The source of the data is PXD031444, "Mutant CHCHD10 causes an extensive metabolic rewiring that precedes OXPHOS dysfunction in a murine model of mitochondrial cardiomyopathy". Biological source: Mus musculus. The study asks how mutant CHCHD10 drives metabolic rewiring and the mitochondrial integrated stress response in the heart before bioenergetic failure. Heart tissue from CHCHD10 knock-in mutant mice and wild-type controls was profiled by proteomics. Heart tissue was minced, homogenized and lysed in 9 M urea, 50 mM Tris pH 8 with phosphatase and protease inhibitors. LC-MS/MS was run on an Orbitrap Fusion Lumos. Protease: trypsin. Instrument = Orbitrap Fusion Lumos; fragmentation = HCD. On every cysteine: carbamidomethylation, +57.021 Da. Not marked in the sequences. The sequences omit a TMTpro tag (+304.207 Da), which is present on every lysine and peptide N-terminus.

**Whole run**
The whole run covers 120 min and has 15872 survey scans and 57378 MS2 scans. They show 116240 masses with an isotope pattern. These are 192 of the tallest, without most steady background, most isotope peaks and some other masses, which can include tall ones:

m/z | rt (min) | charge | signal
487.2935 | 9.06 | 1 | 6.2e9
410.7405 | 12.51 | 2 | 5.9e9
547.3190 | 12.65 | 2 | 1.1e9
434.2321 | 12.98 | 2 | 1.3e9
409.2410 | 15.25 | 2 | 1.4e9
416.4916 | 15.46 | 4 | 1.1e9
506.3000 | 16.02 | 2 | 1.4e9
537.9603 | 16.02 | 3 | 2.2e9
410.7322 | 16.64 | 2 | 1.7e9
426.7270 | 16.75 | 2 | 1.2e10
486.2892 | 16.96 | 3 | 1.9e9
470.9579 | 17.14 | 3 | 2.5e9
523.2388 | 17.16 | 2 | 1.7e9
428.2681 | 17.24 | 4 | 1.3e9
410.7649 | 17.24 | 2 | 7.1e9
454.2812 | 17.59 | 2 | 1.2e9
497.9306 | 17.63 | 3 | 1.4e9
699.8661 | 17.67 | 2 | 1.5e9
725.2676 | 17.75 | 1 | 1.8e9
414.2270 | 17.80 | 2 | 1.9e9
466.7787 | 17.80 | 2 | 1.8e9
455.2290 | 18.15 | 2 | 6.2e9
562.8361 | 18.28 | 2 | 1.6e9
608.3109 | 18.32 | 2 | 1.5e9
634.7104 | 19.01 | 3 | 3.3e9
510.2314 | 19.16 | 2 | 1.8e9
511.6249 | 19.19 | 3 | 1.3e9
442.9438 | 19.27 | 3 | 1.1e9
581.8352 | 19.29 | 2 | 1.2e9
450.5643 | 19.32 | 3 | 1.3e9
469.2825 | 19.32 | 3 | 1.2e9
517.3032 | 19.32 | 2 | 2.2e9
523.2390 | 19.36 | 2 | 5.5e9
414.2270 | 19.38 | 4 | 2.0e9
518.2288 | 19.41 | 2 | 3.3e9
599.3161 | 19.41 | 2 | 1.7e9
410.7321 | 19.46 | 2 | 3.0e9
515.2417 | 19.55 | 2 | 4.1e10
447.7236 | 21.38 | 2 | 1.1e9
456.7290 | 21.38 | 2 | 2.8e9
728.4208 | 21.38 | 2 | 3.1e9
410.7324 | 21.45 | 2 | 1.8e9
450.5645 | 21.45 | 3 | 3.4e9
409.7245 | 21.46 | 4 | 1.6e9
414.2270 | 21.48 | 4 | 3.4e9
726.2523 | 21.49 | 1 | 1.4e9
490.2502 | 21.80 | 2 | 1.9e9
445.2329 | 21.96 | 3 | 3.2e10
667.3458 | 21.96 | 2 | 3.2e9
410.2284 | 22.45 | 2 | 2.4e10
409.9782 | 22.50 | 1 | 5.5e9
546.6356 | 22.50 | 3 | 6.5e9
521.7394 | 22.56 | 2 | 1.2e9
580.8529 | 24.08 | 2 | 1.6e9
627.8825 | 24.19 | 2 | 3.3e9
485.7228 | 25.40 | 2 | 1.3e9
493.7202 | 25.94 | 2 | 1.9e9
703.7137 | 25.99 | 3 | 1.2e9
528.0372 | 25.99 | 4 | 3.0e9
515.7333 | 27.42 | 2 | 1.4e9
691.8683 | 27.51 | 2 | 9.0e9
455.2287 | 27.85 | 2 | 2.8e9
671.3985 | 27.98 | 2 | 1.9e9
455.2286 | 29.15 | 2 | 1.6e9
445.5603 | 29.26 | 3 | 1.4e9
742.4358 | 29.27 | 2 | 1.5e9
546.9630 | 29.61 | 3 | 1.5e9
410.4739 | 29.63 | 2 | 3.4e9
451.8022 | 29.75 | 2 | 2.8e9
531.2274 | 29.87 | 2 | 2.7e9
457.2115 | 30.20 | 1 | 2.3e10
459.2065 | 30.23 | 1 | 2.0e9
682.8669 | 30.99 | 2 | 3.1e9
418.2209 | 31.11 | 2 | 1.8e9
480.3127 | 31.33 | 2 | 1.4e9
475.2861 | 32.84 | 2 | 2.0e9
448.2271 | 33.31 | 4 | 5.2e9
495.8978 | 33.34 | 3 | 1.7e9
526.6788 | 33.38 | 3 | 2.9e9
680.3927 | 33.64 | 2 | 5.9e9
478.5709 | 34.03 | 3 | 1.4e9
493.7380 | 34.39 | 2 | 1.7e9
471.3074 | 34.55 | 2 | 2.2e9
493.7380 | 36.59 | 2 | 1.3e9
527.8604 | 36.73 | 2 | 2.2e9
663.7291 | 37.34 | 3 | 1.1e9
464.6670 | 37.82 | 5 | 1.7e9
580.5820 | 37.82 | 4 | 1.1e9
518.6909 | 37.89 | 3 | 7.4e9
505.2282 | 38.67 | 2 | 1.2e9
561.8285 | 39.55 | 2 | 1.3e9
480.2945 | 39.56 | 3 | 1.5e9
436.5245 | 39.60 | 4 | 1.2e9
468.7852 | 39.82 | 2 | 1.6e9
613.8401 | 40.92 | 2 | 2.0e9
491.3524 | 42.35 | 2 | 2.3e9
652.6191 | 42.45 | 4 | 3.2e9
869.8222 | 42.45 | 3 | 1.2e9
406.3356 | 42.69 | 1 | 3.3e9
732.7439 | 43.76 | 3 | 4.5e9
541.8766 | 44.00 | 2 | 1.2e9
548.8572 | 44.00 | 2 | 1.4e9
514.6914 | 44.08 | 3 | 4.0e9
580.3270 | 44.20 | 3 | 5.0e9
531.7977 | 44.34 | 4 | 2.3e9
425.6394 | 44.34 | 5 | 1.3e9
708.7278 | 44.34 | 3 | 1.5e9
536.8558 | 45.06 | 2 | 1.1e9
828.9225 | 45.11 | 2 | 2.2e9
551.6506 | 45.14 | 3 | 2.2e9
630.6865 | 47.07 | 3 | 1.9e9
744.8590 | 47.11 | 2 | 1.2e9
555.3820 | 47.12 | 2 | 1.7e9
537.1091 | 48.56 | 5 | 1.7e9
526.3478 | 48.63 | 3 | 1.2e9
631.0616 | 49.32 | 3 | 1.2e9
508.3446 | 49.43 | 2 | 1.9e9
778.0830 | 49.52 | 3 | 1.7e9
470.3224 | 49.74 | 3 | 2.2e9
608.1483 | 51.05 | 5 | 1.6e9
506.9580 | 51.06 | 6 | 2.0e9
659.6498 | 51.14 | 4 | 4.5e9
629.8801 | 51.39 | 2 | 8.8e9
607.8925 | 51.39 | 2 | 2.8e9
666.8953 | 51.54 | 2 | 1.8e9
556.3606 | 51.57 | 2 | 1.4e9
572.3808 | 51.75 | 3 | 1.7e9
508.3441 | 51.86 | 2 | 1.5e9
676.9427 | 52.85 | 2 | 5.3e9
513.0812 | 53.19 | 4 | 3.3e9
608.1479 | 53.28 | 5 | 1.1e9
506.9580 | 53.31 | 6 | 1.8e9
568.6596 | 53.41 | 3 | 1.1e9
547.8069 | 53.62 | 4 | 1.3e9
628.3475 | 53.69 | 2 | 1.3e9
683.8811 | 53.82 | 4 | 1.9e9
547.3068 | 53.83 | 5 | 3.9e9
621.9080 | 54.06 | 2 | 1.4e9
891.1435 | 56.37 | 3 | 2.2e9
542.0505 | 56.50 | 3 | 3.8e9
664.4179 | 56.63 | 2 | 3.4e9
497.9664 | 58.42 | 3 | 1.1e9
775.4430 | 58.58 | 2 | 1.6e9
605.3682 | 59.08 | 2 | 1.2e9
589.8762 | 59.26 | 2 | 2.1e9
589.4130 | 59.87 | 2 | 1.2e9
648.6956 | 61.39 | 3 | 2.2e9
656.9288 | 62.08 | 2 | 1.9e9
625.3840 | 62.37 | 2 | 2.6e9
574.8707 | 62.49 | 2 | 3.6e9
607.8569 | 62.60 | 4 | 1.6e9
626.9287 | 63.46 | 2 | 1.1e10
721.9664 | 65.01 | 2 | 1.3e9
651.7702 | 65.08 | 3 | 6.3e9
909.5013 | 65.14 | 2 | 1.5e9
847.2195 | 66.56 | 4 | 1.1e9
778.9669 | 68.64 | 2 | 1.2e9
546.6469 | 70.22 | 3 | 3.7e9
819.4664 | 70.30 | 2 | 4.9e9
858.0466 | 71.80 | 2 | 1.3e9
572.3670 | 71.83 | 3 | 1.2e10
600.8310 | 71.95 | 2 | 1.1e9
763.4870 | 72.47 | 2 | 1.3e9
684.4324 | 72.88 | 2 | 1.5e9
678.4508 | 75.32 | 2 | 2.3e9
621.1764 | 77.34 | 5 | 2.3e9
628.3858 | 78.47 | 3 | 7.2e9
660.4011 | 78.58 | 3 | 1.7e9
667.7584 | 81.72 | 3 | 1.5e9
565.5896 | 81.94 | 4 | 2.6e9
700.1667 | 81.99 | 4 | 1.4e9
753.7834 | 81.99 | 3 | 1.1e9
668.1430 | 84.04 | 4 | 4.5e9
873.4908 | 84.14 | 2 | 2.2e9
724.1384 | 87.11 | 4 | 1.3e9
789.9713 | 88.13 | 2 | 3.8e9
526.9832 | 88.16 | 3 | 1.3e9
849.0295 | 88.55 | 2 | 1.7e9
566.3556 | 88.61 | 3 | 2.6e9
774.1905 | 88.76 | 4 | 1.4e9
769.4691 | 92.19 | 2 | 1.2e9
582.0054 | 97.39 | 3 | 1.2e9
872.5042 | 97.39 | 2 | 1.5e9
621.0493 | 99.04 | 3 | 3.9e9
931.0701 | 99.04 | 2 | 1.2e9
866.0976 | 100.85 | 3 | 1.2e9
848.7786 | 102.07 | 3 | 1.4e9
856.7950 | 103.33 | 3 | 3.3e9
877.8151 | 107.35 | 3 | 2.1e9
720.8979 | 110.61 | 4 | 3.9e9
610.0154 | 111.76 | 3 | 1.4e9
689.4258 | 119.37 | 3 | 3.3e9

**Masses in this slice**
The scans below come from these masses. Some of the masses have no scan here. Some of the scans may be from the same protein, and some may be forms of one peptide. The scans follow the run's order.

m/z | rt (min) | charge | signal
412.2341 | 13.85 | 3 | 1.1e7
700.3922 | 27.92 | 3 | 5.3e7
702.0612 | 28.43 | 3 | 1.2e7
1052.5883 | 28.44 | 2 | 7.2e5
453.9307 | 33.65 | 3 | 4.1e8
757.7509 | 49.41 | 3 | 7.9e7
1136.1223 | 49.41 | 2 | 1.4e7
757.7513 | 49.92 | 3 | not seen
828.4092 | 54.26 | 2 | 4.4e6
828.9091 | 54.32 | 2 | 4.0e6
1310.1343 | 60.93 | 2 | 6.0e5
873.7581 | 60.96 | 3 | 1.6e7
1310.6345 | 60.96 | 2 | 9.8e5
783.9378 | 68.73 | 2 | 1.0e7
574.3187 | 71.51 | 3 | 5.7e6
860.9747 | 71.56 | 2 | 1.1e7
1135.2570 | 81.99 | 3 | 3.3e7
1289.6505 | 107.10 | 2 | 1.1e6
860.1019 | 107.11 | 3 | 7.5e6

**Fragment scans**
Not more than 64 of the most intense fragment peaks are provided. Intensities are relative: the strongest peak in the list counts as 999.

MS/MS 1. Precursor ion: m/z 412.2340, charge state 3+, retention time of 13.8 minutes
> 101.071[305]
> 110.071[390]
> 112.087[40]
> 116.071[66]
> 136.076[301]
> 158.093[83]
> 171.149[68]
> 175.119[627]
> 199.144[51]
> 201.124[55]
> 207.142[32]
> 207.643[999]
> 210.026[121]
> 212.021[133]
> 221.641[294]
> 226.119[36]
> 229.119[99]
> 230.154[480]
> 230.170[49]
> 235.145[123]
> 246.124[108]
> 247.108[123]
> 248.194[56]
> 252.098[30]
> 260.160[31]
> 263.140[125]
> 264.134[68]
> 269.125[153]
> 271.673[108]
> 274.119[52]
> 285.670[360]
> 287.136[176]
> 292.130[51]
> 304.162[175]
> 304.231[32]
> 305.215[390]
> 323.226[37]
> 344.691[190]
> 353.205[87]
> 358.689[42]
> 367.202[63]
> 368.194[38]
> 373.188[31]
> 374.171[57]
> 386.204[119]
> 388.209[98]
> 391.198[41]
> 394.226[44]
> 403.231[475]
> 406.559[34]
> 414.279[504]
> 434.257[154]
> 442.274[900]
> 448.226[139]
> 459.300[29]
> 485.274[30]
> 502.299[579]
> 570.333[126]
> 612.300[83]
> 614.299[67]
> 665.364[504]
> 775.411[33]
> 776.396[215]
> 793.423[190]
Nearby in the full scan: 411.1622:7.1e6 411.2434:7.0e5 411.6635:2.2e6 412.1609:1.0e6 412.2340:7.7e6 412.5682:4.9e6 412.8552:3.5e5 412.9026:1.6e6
Assigned peaks: 175.119 y1; 304.162 y2; 403.231 y3; 502.299 y4; 665.364 y5; 793.423 y6; 442.274 b1; 221.641 b1²⁺; 570.333 b2; 285.670 b2²⁺; 367.202 b3²⁺; 158.093 y1-NH3; 287.136 y2-NH3; 386.204 y3-NH3; 485.274 y4-NH3; 775.411 y6-H2O; 776.396 y6-NH3; 388.209 y6-H2O²⁺; 358.689 b3-NH3²⁺; 414.279 a1; 406.559 p-NH3³⁺; 171.149 internal-VV-CO; 199.144 internal-VV; 201.124 internal-VE-CO; 229.119 internal-VE; 235.145 internal-YV-CO; 263.140 internal-YV; 264.134 internal-QY-CO; 292.130 internal-QY; 391.198 internal-QYV; 101.071 Q immonium; 110.071 H immonium; 112.087 R-NH3 immonium; 136.076 Y immonium; 305.215 intact tag
ID: HQYVVER
Conf.: high
From: Titin (Ttn, A2ASS6)

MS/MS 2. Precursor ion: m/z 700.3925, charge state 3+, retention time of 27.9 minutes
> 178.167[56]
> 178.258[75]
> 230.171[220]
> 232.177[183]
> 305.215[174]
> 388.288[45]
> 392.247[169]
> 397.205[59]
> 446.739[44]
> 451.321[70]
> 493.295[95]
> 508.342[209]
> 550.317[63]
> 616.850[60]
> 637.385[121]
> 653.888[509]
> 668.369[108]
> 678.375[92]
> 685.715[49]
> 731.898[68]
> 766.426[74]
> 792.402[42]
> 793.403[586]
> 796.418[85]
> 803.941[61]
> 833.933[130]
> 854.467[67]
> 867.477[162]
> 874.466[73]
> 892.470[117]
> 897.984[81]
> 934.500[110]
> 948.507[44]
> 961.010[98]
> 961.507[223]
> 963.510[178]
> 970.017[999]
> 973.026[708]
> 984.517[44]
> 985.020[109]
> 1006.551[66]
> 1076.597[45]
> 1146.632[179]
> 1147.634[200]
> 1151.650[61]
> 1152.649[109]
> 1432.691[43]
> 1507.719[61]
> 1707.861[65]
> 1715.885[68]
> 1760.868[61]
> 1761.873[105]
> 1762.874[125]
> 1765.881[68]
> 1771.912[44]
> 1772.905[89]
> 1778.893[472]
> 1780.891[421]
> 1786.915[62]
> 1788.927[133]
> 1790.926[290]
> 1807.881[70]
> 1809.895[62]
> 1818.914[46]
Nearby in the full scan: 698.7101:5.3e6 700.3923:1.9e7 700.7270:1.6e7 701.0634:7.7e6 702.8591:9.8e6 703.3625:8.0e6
Assigned peaks: 451.321 y1; 508.342 y2; 637.385 y3; 766.426 y4; 867.477 y5; 653.888 y9²⁺; 803.941 y12²⁺; 854.467 y13²⁺; 392.247 b1; 493.295 b2; 550.317 b3; 678.375 b4; 793.403 b5; 892.470 b6; 963.510 b7; 1076.597 b8; 616.850 b9²⁺; 731.898 b11²⁺; 796.418 b12²⁺; 1006.551 y6-NH3; 874.466 b6-H2O; 305.215 intact tag
ID: STGQDVALRTEEGK
Conf.: high
From: Titin (Ttn, A2ASS6)

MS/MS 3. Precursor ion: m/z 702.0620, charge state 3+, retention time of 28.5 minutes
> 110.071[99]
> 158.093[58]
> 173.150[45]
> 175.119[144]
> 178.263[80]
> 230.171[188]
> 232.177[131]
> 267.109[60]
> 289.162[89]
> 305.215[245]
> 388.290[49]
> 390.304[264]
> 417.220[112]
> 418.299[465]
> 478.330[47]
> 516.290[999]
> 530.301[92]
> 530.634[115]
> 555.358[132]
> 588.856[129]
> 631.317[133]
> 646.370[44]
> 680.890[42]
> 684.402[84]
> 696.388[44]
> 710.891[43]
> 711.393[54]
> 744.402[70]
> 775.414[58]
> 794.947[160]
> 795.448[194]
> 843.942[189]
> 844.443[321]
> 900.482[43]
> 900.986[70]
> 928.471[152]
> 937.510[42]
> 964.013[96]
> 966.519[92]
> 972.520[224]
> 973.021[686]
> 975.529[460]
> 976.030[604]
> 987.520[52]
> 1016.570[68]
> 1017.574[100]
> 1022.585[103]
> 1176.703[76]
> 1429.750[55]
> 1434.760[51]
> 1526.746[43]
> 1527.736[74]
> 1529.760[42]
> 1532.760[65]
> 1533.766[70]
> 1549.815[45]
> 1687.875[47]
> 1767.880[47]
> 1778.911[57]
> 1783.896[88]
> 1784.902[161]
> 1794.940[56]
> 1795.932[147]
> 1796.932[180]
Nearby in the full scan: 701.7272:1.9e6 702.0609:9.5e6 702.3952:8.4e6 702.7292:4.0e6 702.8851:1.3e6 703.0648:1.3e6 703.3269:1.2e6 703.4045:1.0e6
Assigned peaks: 175.119 y1; 289.162 y3; 417.220 y4; 516.290 y5; 631.317 y6; 744.402 y7; 1176.703 y8; 588.856 y8²⁺; 646.370 y9²⁺; 710.891 y10²⁺; 1549.815 y11; 775.414 y11²⁺; 843.942 y12²⁺; 418.299 b1; 555.358 b2; 684.402 b3; 928.471 b5; 680.890 b6²⁺; 794.947 b8²⁺; 158.093 y1-NH3; 390.304 a1; 900.482 a5; 696.388 p-NH3³⁺; 267.109 internal-HE; 110.071 H immonium; 305.215 intact tag; 711.393 y10²⁺ iso1; 795.448 b8²⁺ iso1; 844.443 y12²⁺ iso1
ID: IHEEDKIDVQGGR
Conf.: high
From: Titin (Ttn, A2ASS6)

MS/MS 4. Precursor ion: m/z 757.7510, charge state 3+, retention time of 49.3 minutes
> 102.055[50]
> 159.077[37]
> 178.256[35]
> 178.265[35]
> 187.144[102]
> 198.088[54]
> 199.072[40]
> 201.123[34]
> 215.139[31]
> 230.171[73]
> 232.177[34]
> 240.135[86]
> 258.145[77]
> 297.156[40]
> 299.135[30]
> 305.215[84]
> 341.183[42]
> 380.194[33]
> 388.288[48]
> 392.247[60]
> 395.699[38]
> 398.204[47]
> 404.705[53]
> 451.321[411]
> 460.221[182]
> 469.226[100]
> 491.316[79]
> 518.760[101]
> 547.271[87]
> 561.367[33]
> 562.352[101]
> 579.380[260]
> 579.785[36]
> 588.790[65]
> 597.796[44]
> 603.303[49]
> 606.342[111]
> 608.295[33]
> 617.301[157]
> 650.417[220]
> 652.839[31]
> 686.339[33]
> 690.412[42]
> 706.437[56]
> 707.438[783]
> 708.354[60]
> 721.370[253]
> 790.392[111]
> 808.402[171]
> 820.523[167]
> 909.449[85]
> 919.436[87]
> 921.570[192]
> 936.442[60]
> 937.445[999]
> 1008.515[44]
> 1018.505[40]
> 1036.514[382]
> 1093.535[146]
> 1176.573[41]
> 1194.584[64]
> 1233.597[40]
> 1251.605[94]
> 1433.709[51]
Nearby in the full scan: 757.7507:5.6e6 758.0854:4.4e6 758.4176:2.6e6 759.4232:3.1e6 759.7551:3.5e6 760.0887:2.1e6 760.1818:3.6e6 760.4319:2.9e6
Assigned peaks: 451.321 y1; 579.380 y2; 650.417 y3; 707.438 y4; 820.523 y5; 921.570 y6; 392.247 b1; 491.316 b2; 606.342 b3; 721.370 b4; 808.402 b5; 937.445 b6; 1036.514 b7; 1093.535 b8; 1194.584 b9; 1251.605 b10; 561.367 y2-H2O; 562.352 y2-NH3; 690.412 y4-NH3; 790.392 b5-H2O; 919.436 b6-H2O; 1018.505 b7-H2O; 1176.573 b9-H2O; 1233.597 b10-H2O; 1433.709 b12-H2O; 909.449 a6; 1008.515 a7; 159.077 internal-GT; 187.144 internal-TI-CO; 201.123 internal-VT; 215.139 internal-TI; 240.135 internal-VGT-H2O; 258.145 internal-VGT; 102.055 E immonium; 305.215 intact tag
ID: SVDDSEVGTGVTIGAQK
Conf.: high
From: Titin (Ttn, A2ASS6)

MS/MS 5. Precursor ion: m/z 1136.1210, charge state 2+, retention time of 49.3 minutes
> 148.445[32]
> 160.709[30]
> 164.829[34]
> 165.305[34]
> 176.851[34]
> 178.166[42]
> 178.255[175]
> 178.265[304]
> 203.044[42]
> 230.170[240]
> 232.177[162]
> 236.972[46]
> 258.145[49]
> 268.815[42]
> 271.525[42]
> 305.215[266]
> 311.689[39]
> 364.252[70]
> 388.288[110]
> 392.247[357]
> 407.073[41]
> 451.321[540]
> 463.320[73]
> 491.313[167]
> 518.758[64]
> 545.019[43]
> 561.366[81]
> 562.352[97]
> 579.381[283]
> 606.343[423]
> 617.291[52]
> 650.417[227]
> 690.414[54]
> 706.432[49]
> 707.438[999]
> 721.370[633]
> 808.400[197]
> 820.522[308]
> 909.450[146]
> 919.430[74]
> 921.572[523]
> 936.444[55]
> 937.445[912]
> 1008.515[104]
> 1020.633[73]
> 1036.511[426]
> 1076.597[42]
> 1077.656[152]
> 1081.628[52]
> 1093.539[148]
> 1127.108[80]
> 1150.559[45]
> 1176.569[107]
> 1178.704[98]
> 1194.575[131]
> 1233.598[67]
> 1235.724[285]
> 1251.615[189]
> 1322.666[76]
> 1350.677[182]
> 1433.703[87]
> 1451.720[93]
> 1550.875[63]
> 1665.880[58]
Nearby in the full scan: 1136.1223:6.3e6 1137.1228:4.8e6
Same neutral mass as scan 4, in a different charge state and at about the same time. Recurring here: scan 4's b9, b10, y1, y2, y3, y4, y5 and y6.
Assigned peaks: 451.321 y1; 579.381 y2; 650.417 y3; 707.438 y4; 820.522 y5; 921.572 y6; 1020.633 y7; 1077.656 y8; 1178.704 y9; 1235.724 y10; 1550.875 y13; 1665.880 y14; 392.247 b1; 491.313 b2; 606.343 b3; 721.370 b4; 808.400 b5; 937.445 b6; 1036.511 b7; 1093.539 b8; 1194.575 b9; 1251.615 b10; 1350.677 b11; 1451.720 b12; 561.366 y2-H2O; 562.352 y2-NH3; 690.414 y4-NH3; 919.430 b6-H2O; 1176.569 b9-H2O; 1233.598 b10-H2O; 1433.703 b12-H2O; 364.252 a1; 463.320 a2; 909.450 a6; 1008.515 a7; 1127.108 p-H2O²⁺; 258.145 internal-VGT; 305.215 intact tag
ID: SVDDSEVGTGVTIGAQK
Conf.: high
From: Titin (Ttn, A2ASS6)

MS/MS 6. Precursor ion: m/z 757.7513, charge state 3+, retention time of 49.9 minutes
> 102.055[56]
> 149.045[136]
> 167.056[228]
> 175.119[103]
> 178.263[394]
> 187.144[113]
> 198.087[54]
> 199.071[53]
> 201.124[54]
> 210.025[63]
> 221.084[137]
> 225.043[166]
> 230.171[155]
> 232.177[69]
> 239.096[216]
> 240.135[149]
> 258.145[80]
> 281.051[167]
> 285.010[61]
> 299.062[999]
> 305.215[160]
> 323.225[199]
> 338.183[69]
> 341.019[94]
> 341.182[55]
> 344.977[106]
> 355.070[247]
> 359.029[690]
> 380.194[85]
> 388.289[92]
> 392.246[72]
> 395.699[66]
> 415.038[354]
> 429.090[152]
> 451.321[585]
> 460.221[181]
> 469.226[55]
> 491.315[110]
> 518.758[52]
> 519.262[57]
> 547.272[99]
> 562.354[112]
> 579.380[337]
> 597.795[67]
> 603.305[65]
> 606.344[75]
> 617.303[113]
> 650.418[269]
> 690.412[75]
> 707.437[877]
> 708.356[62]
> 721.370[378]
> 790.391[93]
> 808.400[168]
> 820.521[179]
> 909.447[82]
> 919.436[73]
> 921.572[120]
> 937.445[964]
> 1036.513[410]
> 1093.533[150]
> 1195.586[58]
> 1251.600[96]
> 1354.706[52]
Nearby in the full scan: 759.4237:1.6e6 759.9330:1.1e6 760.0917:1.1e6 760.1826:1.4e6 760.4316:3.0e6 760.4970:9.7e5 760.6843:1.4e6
Same precursor as scan 4. The peaks in common include that scan's b8, b10, y1, y2, y3, y4, y5 and y6.
Assigned peaks: 451.321 y1; 579.380 y2; 650.418 y3; 707.437 y4; 820.521 y5; 921.572 y6; 392.246 b1; 491.315 b2; 606.344 b3; 721.370 b4; 808.400 b5; 937.445 b6; 1036.513 b7; 1093.533 b8; 1251.600 b10; 562.354 y2-NH3; 690.412 y4-NH3; 790.391 b5-H2O; 919.436 b6-H2O; 909.447 a6; 201.124 internal-VT; 240.135 internal-VGT-H2O; 258.145 internal-VGT; 102.055 E immonium; 305.215 intact tag
ID: SVDDSEVGTGVTIGAQK
Conf.: high
From: Titin (Ttn, A2ASS6)

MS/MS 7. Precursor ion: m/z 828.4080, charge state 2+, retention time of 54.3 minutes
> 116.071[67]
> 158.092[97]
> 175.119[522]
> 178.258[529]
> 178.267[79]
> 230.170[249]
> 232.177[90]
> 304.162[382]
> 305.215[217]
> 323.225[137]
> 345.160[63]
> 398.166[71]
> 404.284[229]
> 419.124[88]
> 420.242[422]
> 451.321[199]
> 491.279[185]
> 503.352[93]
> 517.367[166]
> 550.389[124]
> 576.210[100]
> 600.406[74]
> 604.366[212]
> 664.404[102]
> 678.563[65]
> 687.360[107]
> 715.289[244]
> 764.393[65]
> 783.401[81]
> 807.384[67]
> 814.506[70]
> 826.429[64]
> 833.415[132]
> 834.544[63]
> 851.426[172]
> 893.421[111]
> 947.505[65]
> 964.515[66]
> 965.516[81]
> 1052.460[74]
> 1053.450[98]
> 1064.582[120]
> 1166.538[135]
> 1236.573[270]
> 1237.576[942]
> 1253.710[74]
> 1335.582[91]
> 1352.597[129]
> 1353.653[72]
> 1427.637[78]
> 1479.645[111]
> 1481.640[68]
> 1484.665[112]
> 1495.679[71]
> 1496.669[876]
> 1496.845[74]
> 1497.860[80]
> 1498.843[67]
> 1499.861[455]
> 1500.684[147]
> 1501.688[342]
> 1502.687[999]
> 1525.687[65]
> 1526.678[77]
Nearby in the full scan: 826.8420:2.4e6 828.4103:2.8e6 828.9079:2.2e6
Assigned peaks: 175.119 y1; 304.162 y2; 1052.460 y8; 1236.573 y10; 420.242 b1; 491.279 b2; 604.366 b3; 764.393 b4; 851.426 b5; 964.515 b6; 158.092 y1-NH3; 576.210 y4-NH3; 833.415 b5-H2O; 345.160 internal-ALC; 419.124 internal-CEE; 305.215 intact tag
ID: DALCSIVCEER
Conf.: high
From: Titin (Ttn, A2ASS6)

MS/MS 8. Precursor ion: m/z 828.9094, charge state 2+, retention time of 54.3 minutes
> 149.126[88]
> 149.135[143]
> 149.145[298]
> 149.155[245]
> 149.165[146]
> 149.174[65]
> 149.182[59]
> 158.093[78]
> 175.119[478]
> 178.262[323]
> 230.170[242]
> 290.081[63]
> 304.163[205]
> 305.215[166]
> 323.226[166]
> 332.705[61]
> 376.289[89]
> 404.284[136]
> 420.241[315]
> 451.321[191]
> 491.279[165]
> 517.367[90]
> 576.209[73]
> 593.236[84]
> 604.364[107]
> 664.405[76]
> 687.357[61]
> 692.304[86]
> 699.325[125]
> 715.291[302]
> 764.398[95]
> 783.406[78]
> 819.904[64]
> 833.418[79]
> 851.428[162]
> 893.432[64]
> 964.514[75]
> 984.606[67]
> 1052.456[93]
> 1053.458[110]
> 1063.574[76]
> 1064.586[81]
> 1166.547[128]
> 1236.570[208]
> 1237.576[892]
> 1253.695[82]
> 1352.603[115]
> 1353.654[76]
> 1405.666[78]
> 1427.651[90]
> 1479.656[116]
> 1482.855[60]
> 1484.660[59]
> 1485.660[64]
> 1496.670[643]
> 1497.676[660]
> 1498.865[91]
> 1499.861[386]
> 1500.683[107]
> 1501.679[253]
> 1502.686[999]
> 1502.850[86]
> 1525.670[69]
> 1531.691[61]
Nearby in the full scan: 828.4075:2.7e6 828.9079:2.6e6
Assigned peaks: 175.119 y1; 304.163 y2; 593.236 y4; 692.304 y5; 1052.456 y8; 1236.570 y10; 420.241 b1; 491.279 b2; 604.364 b3; 764.398 b4; 851.428 b5; 964.514 b6; 1063.574 b7; 158.093 y1-NH3; 576.209 y4-NH3; 833.418 b5-H2O; 819.904 p-NH3²⁺; 305.215 intact tag; 1053.458 y8 iso1; 1064.586 b7 iso1; 1237.576 y10 iso1
ID: DALCSIVCEER with an M+1 precursor
Conf.: high
From: Titin (Ttn, A2ASS6)

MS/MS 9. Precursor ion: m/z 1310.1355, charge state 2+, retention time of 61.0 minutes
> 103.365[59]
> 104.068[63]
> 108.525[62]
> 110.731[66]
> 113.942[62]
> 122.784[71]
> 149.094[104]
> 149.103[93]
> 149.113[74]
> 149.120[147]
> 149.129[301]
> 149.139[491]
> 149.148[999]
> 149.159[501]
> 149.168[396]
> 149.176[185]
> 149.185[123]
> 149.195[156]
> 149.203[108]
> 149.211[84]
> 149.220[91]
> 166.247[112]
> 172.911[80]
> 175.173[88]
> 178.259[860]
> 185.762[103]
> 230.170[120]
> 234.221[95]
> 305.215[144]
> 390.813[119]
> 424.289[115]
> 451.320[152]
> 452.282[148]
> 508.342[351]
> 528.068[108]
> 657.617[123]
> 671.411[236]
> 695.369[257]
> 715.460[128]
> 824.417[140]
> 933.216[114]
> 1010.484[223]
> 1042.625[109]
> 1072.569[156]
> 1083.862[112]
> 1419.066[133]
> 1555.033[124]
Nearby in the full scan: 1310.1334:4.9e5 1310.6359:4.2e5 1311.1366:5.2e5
Assigned peaks: 451.320 y1; 508.342 y2; 671.411 y3; 1072.569 y7; 452.282 b1; 695.369 b3; 824.417 b4; 1010.484 b6; 424.289 a1; 305.215 intact tag
ID: FQDEGEYTCLASNEYGK
Conf.: high
From: Titin (Ttn, A2ASS6)

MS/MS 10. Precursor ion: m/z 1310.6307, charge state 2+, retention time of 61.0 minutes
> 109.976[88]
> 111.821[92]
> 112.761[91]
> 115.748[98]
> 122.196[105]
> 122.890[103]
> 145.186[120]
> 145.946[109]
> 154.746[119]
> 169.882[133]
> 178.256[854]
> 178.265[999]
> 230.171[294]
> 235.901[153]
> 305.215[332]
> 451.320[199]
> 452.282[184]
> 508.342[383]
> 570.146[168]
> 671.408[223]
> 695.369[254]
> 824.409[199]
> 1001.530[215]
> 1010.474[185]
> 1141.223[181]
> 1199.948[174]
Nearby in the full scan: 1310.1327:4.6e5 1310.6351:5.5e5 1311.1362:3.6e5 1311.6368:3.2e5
Assigned peaks: 451.320 y1; 508.342 y2; 671.408 y3; 1001.530 y6; 452.282 b1; 695.369 b3; 824.409 b4; 1010.474 b6; 305.215 intact tag
ID: FQDEGEYTCLASNEYGK with an M+1 precursor
Conf.: high
From: Titin (Ttn, A2ASS6)

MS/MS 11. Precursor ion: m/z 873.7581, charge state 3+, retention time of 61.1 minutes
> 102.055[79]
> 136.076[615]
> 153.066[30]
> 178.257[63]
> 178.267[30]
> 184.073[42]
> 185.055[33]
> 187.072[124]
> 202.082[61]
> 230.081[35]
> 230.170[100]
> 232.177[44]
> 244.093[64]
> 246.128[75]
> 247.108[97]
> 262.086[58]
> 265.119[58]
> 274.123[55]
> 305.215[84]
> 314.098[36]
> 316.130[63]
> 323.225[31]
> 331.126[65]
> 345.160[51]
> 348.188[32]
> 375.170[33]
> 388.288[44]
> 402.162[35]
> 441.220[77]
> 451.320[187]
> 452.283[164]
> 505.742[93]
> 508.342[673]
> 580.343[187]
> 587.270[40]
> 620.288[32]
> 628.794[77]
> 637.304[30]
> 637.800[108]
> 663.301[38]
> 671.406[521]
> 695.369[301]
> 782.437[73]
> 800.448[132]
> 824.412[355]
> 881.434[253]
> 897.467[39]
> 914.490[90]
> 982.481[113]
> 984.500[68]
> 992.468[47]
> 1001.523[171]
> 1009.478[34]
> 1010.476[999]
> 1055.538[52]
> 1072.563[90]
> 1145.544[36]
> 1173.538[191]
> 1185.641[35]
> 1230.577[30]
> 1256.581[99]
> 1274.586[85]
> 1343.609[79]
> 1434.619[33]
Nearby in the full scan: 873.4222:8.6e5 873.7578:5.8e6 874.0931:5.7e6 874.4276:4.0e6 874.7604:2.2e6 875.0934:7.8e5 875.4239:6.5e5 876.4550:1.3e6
Same neutral mass as scan 9, in a different charge state and at about the same time. Shared peaks include that scan's b1, b3, b4, b6, y1, y2, y3 and y7.
Assigned peaks: 451.320 y1; 508.342 y2; 671.406 y3; 800.448 y4; 914.490 y5; 1001.523 y6; 1072.563 y7; 1185.641 y8; 452.283 b1; 580.343 b2; 695.369 b3; 824.412 b4; 881.434 b5; 1010.476 b6; 1173.538 b7; 1274.586 b8; 1434.619 b9; 782.437 y4-H2O; 897.467 y5-NH3; 984.500 y6-NH3; 1055.538 y7-NH3; 992.468 b6-H2O; 1256.581 b8-H2O; 982.481 a6; 1145.544 a7; 184.073 internal-SN-H2O; 187.072 internal-EG; 202.082 internal-SN; 244.093 internal-QD; 246.128 internal-CL-CO; 247.108 internal-YT-H2O; 262.086 internal-TC; 265.119 internal-YT; 274.123 internal-CL; 331.126 internal-SNE; 345.160 internal-CLA; 375.170 internal-TCL; 402.162 internal-ASNE; 102.055 E immonium; 136.076 Y immonium; 305.215 intact tag
ID: FQDEGEYTCLASNEYGK
Conf.: high
From: Titin (Ttn, A2ASS6)

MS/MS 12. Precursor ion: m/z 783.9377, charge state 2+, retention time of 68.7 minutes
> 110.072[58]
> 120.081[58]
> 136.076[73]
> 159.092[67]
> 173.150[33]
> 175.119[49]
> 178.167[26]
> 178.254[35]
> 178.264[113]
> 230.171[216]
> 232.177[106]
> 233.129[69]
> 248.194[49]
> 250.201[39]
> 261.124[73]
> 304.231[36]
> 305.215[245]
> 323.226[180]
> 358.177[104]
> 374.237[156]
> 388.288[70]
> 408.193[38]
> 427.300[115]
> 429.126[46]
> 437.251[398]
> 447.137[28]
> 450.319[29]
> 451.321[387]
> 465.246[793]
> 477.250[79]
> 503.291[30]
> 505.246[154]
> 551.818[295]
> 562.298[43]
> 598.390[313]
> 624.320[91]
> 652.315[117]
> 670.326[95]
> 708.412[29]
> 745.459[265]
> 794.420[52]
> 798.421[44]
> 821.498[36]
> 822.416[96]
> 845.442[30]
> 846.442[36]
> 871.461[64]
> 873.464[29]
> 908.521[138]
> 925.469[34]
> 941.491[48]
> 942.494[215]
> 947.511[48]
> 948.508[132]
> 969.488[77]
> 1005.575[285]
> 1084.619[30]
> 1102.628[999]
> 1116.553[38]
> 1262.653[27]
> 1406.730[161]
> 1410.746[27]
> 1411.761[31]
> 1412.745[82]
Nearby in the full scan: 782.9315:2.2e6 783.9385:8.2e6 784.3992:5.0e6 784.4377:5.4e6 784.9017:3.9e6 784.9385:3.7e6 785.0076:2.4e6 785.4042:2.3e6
Assigned peaks: 451.321 y1; 598.390 y2; 745.459 y3; 908.521 y4; 1005.575 y5; 503.291 y5²⁺; 1102.628 y6; 551.818 y6²⁺; 465.246 b1; 562.298 b2; 822.416 b4; 969.488 b5; 1116.553 b6; 437.251 a1; 794.420 a4; 941.491 a5; 233.129 internal-PY-CO; 261.124 internal-PY; 358.177 internal-PPY; 408.193 internal-PYF; 505.246 internal-PPYF; 652.315 internal-PPYFF; 120.081 F immonium; 136.076 Y immonium; 305.215 intact tag
ID: CPPYFFK
Conf.: high
From: Titin (Ttn, A2ASS6)

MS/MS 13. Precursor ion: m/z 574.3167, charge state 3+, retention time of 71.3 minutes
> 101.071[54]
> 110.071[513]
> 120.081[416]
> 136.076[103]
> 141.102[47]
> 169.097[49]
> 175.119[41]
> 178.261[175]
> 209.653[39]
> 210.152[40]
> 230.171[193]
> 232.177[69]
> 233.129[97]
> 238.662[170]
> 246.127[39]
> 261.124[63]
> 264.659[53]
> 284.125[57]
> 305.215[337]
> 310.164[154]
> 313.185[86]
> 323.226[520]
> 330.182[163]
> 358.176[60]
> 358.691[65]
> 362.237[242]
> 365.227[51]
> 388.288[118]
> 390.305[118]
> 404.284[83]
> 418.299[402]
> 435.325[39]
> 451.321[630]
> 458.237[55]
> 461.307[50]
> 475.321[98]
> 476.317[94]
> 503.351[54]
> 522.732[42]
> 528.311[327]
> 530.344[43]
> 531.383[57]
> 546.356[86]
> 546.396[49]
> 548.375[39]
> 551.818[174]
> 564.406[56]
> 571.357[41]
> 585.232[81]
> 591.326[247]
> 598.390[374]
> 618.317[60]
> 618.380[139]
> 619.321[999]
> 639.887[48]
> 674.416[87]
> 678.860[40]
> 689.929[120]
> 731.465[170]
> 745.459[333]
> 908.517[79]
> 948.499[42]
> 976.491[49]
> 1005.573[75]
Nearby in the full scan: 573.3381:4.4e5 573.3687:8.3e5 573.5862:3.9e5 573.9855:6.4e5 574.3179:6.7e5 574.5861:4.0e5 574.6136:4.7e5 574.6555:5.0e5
Compared with scan 12, this peptide measures about 154.07 Da heavier. The peaks in common include scan 12's y1, y2, y3, y4, y5 and y6²⁺. Shifted by that mass: that scan's b1 to 619.321 (b3 here), b4 to 976.491 (b6 here).
Assigned peaks: 451.321 y1; 598.390 y2; 745.459 y3; 908.517 y4; 1005.573 y5; 551.818 y6²⁺; 362.237 b1; 619.321 b3; 976.491 b6; 591.326 a3; 948.499 a6; 358.176 internal-PPY; 120.081 F immonium; 136.076 Y immonium; 305.215 intact tag
ID: GPCPPYFFK
Conf.: high
From: Titin (Ttn, A2ASS6)

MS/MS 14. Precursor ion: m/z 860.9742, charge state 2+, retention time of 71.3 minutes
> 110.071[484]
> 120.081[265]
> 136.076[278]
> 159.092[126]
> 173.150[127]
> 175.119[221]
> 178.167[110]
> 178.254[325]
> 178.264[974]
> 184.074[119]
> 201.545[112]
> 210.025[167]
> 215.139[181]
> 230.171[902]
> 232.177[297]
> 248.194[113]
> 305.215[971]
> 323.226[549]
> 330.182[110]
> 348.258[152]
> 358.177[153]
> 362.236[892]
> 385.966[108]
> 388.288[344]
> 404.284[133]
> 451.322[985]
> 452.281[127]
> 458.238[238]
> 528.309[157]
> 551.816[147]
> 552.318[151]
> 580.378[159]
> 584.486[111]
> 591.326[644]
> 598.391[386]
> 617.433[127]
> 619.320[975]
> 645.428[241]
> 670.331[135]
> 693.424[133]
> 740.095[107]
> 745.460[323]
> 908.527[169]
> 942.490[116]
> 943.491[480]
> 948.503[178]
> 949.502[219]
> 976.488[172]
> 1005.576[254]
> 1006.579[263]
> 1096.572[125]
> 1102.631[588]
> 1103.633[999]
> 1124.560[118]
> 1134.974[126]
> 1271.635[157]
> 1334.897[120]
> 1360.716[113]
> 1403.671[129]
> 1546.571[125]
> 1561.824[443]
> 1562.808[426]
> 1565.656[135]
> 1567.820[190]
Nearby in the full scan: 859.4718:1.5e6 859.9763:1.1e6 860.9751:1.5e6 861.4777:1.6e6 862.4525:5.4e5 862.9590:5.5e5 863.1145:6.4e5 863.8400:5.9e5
Same neutral mass as scan 13, in a different charge state and at about the same time. Shared peaks include scan 13's b3, b6, y1, y2, y3, y4, y5 and y6²⁺.
Assigned peaks: 451.322 y1; 598.391 y2; 745.460 y3; 908.527 y4; 1005.576 y5; 1102.631 y6; 551.816 y6²⁺; 362.236 b1; 619.320 b3; 976.488 b6; 580.378 y2-H2O; 591.326 a3; 948.503 a6; 358.177 internal-PPY; 120.081 F immonium; 136.076 Y immonium; 305.215 intact tag; 552.318 y6²⁺ iso1; 1006.579 y5 iso1
ID: GPCPPYFFK
Conf.: high
From: Titin (Ttn, A2ASS6)

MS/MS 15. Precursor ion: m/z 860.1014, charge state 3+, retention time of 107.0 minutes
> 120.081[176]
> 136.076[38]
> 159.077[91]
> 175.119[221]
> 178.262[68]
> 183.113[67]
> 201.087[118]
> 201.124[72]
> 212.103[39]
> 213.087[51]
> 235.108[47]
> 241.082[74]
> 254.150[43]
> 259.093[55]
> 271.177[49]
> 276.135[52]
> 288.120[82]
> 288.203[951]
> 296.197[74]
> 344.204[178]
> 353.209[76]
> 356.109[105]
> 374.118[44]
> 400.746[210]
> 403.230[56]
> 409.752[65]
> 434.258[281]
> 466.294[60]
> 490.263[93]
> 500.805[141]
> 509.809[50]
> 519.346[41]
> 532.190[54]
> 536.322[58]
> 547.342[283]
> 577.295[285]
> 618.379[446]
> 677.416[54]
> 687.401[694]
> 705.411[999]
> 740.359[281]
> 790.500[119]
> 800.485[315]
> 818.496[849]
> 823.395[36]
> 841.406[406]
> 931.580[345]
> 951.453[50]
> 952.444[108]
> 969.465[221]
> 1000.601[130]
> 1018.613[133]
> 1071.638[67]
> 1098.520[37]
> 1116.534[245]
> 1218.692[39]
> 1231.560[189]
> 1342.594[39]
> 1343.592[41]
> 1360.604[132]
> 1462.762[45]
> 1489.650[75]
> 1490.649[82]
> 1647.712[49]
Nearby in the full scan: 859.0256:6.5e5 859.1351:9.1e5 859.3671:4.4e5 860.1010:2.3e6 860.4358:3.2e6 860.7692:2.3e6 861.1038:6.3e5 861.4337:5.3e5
Assigned peaks: 175.119 y1; 288.203 y2; 403.230 y3; 490.263 y4; 577.295 y5; 740.359 y6; 841.406 y7; 969.465 y8; 1116.534 y9; 1231.560 y10; 1360.604 y11; 1489.650 y12; 1647.712 y14; 434.258 b1; 547.342 b2; 618.379 b3; 705.411 b4; 818.496 b5; 931.580 b6; 1018.613 b7; 1218.692 b9; 1462.762 b11; 271.177 y2-NH3; 823.395 y7-H2O; 951.453 y8-H2O; 952.444 y8-NH3; 1098.520 y9-H2O; 1342.594 y11-H2O; 687.401 b4-H2O; 800.485 b5-H2O; 1000.601 b7-H2O; 1071.638 b8-H2O; 519.346 a2; 677.416 a4; 790.500 a5; 159.077 internal-AS; 183.113 internal-SL-H2O; 201.087 internal-AE; 201.124 internal-SL; 241.082 internal-EE-H2O; 259.093 internal-EE; 276.135 internal-FQ; 288.120 internal-SAE; 356.109 internal-EED-H2O; 374.118 internal-EED; 120.081 F immonium; 136.076 Y immonium; 1343.592 y11-H2O iso1; 1490.649 y12 iso1
ID: EIASLLSAEEDFQTYSSDLR
Conf.: high
From: Titin (Ttn, A2ASS6)

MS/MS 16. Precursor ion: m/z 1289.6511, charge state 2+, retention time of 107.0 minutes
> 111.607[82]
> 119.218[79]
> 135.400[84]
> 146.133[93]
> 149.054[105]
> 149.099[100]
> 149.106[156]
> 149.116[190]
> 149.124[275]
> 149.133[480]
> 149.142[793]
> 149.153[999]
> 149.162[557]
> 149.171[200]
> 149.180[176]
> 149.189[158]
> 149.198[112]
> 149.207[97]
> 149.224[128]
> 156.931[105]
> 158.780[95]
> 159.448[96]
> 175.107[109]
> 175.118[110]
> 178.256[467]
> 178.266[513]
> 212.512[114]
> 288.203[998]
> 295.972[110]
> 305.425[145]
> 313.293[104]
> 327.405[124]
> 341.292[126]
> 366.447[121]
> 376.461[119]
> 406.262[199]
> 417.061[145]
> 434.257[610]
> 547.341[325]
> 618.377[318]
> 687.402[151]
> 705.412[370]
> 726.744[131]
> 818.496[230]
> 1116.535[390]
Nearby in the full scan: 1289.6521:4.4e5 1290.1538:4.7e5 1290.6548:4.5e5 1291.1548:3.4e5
The same neutral mass as scan 15, in a different charge state and at about the same time. Shared peaks include that scan's b1, b2, b3, b4, b5, y1, y2 and y9.
Assigned peaks: 175.118 y1; 288.203 y2; 1116.535 y9; 434.257 b1; 547.341 b2; 618.377 b3; 705.412 b4; 818.496 b5; 687.402 b4-H2O; 406.262 a1
ID: EIASLLSAEEDFQTYSSDLR
Conf.: fairly high
From: Titin (Ttn, A2ASS6)

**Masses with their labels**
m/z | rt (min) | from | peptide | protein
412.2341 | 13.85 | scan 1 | HQYVVER | Ttn
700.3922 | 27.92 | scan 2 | STGQDVALRTEEGK | Ttn
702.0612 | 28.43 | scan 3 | IHEEDKIDVQGGR | Ttn
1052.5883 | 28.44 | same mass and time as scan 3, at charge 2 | IHEEDKIDVQGGR | Ttn
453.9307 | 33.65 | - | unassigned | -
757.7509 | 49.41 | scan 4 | SVDDSEVGTGVTIGAQK | Ttn
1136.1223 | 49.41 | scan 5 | SVDDSEVGTGVTIGAQK | Ttn
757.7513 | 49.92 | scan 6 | SVDDSEVGTGVTIGAQK | Ttn
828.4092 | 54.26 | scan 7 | DALCSIVCEER | Ttn
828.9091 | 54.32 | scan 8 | DALCSIVCEER with an M+1 precursor | Ttn
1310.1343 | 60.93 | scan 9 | FQDEGEYTCLASNEYGK | Ttn
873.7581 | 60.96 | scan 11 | FQDEGEYTCLASNEYGK | Ttn
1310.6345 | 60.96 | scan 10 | FQDEGEYTCLASNEYGK with an M+1 precursor | Ttn
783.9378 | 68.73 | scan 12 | CPPYFFK | Ttn
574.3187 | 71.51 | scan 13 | GPCPPYFFK | Ttn
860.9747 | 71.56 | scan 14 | GPCPPYFFK | Ttn
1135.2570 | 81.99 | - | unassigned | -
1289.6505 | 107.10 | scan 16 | EIASLLSAEEDFQTYSSDLR | Ttn
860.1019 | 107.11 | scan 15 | EIASLLSAEEDFQTYSSDLR | Ttn

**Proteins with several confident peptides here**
- Scans 1, 2, 3, 4, 5, 6, 7, 8, 9, 10, 11, 12, 13, 14, 15 and 16: 9 peptides of Titin (Ttn, A2ASS6). These scans cover residues 3200-3206, 3460-3479, 3573-3589, 3621-3629, 3784-3800, 3977-3990, 4139-4149 and 4159-4171 of its 35213 residues.